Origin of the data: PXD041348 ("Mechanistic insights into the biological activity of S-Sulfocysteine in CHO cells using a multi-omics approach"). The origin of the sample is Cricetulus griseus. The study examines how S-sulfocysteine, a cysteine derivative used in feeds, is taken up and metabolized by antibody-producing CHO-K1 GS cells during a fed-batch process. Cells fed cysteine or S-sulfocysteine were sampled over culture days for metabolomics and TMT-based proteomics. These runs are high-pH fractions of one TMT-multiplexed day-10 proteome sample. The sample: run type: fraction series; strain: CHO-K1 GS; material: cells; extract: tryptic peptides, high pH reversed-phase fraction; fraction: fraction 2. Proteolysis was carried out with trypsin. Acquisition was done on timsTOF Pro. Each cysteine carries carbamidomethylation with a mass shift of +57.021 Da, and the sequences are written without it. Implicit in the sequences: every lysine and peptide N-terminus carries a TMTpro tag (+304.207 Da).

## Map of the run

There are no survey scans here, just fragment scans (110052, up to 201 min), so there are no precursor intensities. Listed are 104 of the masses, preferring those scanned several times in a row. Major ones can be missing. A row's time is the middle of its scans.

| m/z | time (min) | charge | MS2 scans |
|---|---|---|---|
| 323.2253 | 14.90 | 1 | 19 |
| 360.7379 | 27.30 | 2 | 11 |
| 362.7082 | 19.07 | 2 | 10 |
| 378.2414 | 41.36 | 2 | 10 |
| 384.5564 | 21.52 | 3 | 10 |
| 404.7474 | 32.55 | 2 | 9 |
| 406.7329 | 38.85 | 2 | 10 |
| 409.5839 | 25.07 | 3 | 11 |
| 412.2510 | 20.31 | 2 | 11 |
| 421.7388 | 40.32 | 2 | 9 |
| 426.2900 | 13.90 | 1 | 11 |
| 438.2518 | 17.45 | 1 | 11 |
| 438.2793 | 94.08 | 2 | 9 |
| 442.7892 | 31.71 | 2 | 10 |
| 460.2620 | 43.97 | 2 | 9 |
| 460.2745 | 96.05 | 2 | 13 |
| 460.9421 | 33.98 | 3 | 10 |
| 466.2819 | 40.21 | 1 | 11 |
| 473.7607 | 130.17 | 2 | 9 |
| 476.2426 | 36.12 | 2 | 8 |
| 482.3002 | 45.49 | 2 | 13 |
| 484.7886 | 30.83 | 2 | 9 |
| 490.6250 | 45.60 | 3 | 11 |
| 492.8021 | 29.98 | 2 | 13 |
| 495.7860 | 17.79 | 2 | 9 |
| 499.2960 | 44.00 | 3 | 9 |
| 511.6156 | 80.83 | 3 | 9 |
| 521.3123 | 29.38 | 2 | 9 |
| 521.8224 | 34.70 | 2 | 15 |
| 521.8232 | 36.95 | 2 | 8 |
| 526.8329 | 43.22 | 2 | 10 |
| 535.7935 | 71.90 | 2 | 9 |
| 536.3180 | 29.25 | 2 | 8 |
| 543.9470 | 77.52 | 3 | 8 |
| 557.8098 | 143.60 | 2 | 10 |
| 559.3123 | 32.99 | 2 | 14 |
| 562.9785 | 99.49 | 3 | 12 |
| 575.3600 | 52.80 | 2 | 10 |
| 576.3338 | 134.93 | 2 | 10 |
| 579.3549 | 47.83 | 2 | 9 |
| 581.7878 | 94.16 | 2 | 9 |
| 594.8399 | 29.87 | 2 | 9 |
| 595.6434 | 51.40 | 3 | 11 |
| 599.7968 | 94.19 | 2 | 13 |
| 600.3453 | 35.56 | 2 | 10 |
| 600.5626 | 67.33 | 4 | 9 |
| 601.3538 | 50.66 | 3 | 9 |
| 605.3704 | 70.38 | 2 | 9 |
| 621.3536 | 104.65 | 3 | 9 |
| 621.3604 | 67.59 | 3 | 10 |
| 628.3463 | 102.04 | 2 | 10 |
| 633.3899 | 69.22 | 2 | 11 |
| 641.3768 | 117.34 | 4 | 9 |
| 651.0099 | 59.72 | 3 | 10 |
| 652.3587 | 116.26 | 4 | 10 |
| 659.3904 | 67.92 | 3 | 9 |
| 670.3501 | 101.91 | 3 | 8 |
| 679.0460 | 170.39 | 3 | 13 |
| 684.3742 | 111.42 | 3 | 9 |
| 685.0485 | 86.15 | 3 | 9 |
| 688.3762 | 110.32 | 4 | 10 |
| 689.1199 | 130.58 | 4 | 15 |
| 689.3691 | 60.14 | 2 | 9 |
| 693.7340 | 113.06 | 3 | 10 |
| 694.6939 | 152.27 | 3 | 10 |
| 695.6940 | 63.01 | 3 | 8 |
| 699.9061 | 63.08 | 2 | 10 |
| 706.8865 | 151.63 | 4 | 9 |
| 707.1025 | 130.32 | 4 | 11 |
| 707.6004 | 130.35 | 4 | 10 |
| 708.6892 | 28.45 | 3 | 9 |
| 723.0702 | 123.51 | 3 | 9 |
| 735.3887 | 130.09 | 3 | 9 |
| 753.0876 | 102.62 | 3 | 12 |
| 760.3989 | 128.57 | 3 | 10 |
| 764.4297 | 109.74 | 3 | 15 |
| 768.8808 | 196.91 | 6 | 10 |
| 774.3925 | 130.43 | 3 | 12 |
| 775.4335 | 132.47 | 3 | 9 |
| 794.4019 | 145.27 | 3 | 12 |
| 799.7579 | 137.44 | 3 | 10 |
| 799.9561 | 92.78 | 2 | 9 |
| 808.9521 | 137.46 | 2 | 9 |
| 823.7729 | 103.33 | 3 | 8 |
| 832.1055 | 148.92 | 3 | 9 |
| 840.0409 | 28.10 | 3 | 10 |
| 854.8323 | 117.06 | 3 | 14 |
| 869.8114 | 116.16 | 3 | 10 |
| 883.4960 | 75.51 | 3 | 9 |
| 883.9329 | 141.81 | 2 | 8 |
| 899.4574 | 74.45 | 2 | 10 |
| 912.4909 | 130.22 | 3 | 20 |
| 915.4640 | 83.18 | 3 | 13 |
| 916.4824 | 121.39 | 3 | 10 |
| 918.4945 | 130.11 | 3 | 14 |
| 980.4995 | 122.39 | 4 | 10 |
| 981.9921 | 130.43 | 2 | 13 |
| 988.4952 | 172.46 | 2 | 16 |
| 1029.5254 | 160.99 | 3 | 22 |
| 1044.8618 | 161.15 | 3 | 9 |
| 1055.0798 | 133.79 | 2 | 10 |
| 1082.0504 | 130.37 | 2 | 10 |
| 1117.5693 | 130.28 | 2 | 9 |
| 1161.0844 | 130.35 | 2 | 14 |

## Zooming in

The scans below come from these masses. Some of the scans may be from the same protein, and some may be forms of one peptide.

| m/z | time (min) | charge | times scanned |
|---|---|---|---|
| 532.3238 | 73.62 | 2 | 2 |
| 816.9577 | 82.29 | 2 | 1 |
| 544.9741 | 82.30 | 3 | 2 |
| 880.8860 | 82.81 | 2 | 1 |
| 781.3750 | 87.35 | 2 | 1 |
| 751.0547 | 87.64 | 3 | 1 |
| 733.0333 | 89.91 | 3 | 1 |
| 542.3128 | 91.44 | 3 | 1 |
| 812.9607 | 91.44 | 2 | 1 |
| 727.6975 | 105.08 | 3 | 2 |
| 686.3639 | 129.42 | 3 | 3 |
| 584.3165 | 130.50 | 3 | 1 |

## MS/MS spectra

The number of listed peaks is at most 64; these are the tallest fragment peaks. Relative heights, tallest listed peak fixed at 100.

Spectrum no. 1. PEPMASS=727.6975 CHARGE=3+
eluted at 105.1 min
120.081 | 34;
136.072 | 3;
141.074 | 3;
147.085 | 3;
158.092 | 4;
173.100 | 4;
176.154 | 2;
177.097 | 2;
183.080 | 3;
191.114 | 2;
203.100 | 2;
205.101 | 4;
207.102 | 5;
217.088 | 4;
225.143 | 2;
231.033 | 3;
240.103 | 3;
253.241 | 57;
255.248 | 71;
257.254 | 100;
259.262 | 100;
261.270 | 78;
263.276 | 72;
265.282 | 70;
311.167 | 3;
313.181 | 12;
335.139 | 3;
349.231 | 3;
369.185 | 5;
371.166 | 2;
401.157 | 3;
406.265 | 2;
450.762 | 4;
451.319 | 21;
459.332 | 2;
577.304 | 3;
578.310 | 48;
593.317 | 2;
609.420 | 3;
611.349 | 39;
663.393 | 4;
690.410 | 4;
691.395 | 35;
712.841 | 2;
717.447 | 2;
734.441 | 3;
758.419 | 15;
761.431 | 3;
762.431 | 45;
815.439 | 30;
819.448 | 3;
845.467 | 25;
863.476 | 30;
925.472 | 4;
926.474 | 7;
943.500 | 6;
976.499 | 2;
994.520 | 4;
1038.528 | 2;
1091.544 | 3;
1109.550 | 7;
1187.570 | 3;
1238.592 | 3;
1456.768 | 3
Peak assignments: 120.081 imm F, 406.265 b1, 451.319 y1, 578.310 b3, 611.349 y2, 691.395 b4, 734.441 a5, 758.419 y3, 762.431 b5, 815.439 y4, 845.467 b6-H2O, 863.476 b6, 926.474 y5-NH3, 943.500 y5, 994.520 b7, 1091.544 b8-H2O, 1109.550 b8, 1187.570 y7, 1238.592 b9
Best candidate: TGDIATMDEQGFCK [near certain, 99%]

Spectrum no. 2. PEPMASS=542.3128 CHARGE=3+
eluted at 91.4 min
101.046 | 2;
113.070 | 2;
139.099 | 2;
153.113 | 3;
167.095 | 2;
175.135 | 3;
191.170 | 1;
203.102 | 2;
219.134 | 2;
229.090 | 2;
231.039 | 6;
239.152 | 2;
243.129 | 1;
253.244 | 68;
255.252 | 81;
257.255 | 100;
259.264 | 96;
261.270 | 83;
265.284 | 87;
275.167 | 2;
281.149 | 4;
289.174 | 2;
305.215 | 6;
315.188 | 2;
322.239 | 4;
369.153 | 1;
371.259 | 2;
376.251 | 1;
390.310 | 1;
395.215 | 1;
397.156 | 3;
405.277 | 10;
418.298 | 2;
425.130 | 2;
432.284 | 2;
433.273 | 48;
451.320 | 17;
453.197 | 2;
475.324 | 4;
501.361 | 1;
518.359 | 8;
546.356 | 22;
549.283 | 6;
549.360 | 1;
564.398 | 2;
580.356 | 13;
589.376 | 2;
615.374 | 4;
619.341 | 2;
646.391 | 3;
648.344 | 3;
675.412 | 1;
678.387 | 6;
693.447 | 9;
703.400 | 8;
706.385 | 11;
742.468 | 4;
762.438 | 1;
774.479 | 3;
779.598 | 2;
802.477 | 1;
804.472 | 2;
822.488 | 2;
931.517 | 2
Peak assignments: 305.215 cleaved tag, 405.277 a1, 433.273 b1, 451.320 y1, 518.359 a2, 546.356 b2, 580.356 y2, 678.387 a3, 693.447 y3, 706.385 b3, 804.472 y4-H2O, 822.488 y4
Best candidate: QICPELEK [near certain, 99%]

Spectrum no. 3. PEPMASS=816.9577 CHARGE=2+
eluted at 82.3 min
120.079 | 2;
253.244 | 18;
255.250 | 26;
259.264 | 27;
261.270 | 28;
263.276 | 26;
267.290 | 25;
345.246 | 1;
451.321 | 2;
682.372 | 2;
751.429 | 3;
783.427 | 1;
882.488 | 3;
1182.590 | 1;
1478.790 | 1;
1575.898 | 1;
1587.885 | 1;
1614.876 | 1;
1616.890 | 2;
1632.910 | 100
Peak assignments: 120.079 imm F, 451.321 y1, 682.372 b3, 751.429 y4, 783.427 b4, 882.488 b5, 1182.590 b8, 1632.910 precursor
Best candidate: TFETVGQDK [very likely, 90%]

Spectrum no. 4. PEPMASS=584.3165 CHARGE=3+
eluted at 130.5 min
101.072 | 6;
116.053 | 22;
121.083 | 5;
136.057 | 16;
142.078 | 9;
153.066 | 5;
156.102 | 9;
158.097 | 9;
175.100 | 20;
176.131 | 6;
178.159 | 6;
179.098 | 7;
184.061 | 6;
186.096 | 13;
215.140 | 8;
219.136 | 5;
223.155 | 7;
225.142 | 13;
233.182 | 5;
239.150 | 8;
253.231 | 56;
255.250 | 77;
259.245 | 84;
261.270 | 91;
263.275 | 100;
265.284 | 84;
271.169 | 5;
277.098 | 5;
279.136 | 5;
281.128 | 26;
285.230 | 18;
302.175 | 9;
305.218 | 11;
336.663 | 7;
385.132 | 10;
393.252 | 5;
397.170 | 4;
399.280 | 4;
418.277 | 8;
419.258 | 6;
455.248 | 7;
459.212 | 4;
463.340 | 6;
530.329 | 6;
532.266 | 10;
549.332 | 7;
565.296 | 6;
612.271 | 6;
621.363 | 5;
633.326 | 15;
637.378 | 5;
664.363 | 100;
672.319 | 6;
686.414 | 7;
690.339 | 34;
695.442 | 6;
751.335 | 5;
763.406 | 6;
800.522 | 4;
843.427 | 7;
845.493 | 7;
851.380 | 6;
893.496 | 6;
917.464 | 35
Peak assignments: 336.663 y6-H2O++, 532.266 y4, 549.332 b2, 633.326 y5, 664.363 b3, 672.319 y6-H2O, 690.339 y6, 843.427 y8-NH3, 917.464 y9
Best candidate: LMDVAGGLGTDELR [very likely, 90%]

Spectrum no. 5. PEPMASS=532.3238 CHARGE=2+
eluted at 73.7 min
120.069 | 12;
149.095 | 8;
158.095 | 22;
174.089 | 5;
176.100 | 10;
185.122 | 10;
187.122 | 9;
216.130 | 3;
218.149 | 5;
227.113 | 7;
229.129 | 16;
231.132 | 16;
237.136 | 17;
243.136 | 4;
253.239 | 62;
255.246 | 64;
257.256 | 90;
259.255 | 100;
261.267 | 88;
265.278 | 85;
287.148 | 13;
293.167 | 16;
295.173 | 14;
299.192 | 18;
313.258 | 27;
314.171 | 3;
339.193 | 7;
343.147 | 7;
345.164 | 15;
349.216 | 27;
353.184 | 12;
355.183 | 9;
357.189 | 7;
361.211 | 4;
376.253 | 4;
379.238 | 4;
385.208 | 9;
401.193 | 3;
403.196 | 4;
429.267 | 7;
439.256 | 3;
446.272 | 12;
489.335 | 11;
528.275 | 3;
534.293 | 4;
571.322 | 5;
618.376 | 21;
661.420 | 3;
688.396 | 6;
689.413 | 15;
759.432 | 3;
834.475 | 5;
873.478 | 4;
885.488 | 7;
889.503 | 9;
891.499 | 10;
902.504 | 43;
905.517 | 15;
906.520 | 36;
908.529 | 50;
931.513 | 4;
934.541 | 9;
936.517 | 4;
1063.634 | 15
Peak assignments: 158.095 y1-NH3, 376.253 b1, 446.272 y4, 489.335 b2, 618.376 b3, 661.420 a4, 688.396 y6, 689.413 b4, 1063.634 precursor
Best candidate: ALEAISR [very likely, 85%]

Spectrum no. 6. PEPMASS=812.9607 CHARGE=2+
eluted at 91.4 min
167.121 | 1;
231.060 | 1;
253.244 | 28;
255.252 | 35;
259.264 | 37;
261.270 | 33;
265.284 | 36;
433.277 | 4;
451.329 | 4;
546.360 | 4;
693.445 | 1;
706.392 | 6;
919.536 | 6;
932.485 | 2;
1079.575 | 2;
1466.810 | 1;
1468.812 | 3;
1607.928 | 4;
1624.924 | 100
The same neutral mass as scan 2, in a different charge state and at about the same time. Shared peaks include scan 2's b1, b2, b3 and y3.
Peak assignments: 433.277 b1, 546.360 b2, 693.445 y3, 706.392 b3, 919.536 y5, 932.485 b5, 1079.575 y6, 1624.924 precursor
Best candidate: QICPELEK [very likely, 90%]

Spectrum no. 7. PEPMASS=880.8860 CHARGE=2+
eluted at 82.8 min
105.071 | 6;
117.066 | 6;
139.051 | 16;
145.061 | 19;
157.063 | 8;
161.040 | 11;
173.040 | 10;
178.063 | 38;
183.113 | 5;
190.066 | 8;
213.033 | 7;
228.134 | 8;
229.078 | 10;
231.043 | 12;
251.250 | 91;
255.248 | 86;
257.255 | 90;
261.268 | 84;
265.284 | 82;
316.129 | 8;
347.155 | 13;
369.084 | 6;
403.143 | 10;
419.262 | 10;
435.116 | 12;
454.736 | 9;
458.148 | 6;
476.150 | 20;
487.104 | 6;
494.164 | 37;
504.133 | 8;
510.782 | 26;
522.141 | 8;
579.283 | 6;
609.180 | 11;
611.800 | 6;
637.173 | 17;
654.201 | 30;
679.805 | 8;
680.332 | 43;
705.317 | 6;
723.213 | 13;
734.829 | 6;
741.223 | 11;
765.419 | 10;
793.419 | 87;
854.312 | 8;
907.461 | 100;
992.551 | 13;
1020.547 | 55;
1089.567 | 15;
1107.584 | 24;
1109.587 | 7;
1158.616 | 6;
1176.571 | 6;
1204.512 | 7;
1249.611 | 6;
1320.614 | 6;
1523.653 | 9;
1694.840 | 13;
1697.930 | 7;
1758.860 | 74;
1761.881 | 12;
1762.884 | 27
Peak assignments: 316.129 y4-H2O, 419.262 b1, 476.150 y5-H2O, 494.164 y5, 579.283 b2, 637.173 y6-NH3, 654.201 y6, 680.332 b3, 723.213 y7-H2O, 741.223 y7, 765.419 a4, 793.419 b4, 854.312 y8, 907.461 b5, 992.551 a6, 1020.547 b6, 1089.567 b7-H2O, 1107.584 b7, 1249.611 b8-H2O, 1523.653 b11-H2O
Best candidate: NCTLNLSCCGGSN [near certain, 99%]

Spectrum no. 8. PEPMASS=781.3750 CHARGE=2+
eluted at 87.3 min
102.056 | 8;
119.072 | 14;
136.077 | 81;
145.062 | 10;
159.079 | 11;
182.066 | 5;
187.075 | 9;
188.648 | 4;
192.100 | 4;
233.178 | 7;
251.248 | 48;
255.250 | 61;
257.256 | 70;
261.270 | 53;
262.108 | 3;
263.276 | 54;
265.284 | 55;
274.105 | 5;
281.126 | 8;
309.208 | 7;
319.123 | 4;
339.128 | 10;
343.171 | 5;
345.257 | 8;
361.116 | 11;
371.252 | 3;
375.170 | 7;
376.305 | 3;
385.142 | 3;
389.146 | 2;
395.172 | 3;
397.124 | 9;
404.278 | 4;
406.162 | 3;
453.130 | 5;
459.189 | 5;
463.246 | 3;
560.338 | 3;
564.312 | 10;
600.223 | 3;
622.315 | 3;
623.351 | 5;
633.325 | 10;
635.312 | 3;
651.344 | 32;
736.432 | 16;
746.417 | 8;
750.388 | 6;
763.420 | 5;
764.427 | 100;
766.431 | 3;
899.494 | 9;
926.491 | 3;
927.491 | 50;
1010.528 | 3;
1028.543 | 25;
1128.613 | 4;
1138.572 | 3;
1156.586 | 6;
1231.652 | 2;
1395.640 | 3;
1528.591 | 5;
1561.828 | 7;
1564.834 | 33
Peak assignments: 102.056 imm E, 136.077 imm Y, 262.108 y2, 274.105 int SGE, 319.123 y3, 404.278 b1, 406.162 y4, 564.312 b2, 623.351 a3, 633.325 b3-H2O, 651.344 b3, 736.432 a4, 746.417 b4-H2O, 764.427 b4, 899.494 a5, 927.491 b5, 1010.528 b6-H2O, 1028.543 b6, 1138.572 b7-H2O, 1156.586 b7
Best candidate: VCSIYTQSGEN [near certain, 99%]

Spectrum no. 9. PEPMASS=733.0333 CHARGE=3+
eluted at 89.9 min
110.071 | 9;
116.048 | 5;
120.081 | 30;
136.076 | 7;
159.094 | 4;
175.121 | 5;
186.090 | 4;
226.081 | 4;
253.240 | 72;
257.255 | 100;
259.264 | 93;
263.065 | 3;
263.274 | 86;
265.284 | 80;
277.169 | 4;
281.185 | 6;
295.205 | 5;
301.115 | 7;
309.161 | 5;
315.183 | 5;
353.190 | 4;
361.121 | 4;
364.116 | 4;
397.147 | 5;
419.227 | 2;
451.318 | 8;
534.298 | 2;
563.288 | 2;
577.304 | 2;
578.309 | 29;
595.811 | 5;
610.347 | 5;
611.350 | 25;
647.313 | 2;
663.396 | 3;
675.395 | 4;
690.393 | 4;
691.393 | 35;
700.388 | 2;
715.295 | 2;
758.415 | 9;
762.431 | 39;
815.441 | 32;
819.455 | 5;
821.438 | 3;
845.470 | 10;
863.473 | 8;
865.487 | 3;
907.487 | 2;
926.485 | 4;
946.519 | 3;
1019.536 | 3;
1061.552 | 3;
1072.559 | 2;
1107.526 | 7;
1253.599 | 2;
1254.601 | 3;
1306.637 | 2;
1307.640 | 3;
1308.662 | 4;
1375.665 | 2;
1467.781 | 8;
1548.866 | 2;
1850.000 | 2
Relative to scan 1, this peptide measures about 16.01 Da heavier. Shared peaks include scan 1's b3, b4, b5, b6, y1, y2, y3 and y4. Moved by the same mass: that scan's b9 to 1254.601.
Peak assignments: 120.081 imm F, 364.116 int TM[Oxidation]D, 451.318 y1, 578.309 b3, 611.350 y2, 663.396 a4, 691.393 b4, 758.415 y3, 762.431 b5, 815.441 y4, 845.470 b6-H2O, 863.473 b6, 926.485 y5-NH3, 946.519 b7-CH4SO, 1107.526 b8-H2O, 1254.601 b9, 1375.665 b11-CH4SO
Best candidate: TGDIATM[Oxidation]DEQGFCK [near certain, 99%]

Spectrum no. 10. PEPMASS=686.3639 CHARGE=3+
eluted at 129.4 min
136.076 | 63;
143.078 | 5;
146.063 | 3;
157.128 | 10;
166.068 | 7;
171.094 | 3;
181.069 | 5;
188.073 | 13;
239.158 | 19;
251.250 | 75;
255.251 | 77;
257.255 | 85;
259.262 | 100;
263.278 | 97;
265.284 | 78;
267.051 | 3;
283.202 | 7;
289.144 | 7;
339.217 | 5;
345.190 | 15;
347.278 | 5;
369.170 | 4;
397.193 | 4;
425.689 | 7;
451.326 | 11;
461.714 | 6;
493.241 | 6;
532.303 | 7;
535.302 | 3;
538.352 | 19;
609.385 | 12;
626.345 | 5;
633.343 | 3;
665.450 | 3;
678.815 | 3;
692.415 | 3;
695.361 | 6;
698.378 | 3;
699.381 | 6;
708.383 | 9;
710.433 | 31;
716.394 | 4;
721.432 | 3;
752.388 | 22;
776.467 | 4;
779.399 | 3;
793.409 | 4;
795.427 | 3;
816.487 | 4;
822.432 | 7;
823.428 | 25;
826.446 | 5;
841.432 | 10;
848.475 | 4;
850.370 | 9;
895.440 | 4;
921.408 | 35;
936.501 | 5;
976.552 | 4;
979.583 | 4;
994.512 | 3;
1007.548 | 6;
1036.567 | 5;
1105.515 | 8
Peak assignments: none made
Best candidate: no reliable match

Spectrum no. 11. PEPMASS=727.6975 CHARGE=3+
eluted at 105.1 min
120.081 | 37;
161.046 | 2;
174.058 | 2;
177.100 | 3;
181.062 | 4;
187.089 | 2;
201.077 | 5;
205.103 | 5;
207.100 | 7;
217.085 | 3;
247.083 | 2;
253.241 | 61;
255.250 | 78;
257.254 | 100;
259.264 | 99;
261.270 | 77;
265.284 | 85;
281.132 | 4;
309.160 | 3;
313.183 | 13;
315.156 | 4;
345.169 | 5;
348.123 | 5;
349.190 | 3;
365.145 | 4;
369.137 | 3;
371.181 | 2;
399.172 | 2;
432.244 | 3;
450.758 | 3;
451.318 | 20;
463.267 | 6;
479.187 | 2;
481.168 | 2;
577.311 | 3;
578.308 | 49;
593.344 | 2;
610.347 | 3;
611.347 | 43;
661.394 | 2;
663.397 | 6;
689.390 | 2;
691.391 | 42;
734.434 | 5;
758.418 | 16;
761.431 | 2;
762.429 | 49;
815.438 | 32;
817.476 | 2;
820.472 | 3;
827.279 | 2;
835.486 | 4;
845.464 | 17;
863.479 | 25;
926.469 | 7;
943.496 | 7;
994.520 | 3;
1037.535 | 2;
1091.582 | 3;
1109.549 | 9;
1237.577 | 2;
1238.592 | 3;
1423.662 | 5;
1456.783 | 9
The same precursor as scan 1 and at about the same time. The peaks in common include that scan's b7, b8, b9, y1, y2, y3, y4 and y5.
Peak assignments: 120.081 imm F, 348.123 int TMD, 451.318 y1, 578.308 b3, 611.347 y2, 663.397 a4, 691.391 b4, 734.434 a5, 758.418 y3, 762.429 b5, 815.438 y4, 835.486 a6, 845.464 b6-H2O, 863.479 b6, 926.469 y5-NH3, 943.496 y5, 994.520 b7, 1109.549 b8, 1238.592 b9, 1423.662 b11
Best candidate: TGDIATMDEQGFCK [near certain, 99%]

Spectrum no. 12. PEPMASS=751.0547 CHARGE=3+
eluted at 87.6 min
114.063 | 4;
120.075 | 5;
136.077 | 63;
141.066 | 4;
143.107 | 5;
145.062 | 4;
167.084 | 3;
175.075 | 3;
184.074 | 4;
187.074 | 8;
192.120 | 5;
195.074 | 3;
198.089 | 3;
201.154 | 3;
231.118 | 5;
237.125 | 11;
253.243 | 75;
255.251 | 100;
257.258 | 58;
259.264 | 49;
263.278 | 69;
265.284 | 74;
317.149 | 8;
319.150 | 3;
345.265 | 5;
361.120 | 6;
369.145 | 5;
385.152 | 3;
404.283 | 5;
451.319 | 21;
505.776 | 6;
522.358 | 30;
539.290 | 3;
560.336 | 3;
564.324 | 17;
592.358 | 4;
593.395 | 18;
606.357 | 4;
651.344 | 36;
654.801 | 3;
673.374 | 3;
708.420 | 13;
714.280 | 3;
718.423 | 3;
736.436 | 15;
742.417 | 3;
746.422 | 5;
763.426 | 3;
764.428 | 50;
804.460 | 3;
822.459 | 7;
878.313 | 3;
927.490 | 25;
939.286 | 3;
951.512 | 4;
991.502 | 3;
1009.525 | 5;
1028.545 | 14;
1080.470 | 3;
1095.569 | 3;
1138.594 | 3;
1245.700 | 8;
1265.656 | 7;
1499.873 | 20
Compared with scan 8, the neutral mass is about 689.41 Da heavier. Shared peaks include that scan's b1, b2, b3, b4, b5 and b6. Shifted by that mass: that scan's y2 to 951.512 (y6 here), y4 to 1095.569 (y8 here).
Peak assignments: 136.077 imm Y, 404.283 b1, 451.319 y1, 522.358 y2, 564.324 b2, 593.395 y3, 651.344 b3, 708.420 y4, 736.436 a4, 746.422 b4-H2O, 764.428 b4, 804.460 y5-H2O, 822.459 y5, 927.490 b5, 951.512 y6, 991.502 y7-NH3, 1028.545 b6, 1095.569 y8, 1138.594 b7-H2O
Best candidate: VCSIYTQSGENDAAK [near certain, 99%]

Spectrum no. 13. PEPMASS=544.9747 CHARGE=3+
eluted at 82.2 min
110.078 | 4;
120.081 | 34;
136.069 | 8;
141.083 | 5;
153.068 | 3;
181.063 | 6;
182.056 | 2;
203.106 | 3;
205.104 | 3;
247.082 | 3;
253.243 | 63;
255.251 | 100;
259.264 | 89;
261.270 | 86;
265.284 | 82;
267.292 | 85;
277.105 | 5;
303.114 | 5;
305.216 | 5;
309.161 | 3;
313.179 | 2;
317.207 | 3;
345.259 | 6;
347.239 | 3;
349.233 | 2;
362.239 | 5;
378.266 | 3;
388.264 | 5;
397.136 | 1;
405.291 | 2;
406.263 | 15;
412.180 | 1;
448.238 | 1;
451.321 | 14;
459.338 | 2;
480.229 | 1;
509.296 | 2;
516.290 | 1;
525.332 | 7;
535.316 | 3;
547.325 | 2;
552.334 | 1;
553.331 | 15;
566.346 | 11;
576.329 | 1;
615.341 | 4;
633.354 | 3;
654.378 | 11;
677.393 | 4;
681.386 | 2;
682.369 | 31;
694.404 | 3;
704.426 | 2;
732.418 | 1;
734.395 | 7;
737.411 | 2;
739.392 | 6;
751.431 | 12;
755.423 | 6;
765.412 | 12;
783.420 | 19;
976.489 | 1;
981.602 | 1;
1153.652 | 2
Same neutral mass as scan 3, in a different charge state and at about the same time. The peaks in common include scan 3's b3, b4, y1 and y4.
Peak assignments: 120.081 imm F, 305.216 cleaved tag, 378.266 a1, 406.263 b1, 451.321 y1, 525.332 a2, 535.316 b2-H2O, 553.331 b2, 566.346 y2, 654.378 a3, 682.369 b3, 694.404 y3, 734.395 y4-NH3, 751.431 y4, 755.423 a4, 765.412 b4-H2O, 783.420 b4
Best candidate: TFETVGQDK [near certain, 99%]

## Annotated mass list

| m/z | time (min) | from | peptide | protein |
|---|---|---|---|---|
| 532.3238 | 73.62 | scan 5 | ALEAISR | Acsf2 |
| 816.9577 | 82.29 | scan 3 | TFETVGQDK | Acsf2 |
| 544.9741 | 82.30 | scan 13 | TFETVGQDK | Acsf2 |
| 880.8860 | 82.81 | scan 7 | NCTLNLSCCGGSN | LAS1-like (S. cerevisiae) (A0A8C2N2S0) |
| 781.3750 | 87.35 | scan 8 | VCSIYTQSGEN | LAS1-like (S. cerevisiae) (A0A8C2N2S0) |
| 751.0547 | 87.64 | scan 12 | VCSIYTQSGENDAAK | LAS1-like (S. cerevisiae) (A0A8C2N2S0) |
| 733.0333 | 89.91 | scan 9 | TGDIATM[Oxidation]DEQGFCK | Acsf2 |
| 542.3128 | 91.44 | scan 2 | QICPELEK | Acsf2 |
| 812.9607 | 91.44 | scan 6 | QICPELEK | Acsf2 |
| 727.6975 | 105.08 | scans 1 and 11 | TGDIATMDEQGFCK | Acsf2 |
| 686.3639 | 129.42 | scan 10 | no label | - |
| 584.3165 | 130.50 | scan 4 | LMDVAGGLGTDELR | LAS1-like (S. cerevisiae) (A0A8C2N2S0) |

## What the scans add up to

- Scans 1, 2, 3, 5, 6, 9, 11 and 13: 4 peptides of Medium-chain acyl-CoA ligase ACSF2, mitochondrial (Acsf2, G3HBE7). These scans cover residues 192-199, 341-347, 479-487 and 491-504 of its 615 residues.
- Scans 4, 7, 8 and 12: 4 peptides of LAS1-like (S. cerevisiae) (A0A8C2N2S0). These scans cover residues 84-97, 487-501 and 708-720 of its 753 residues.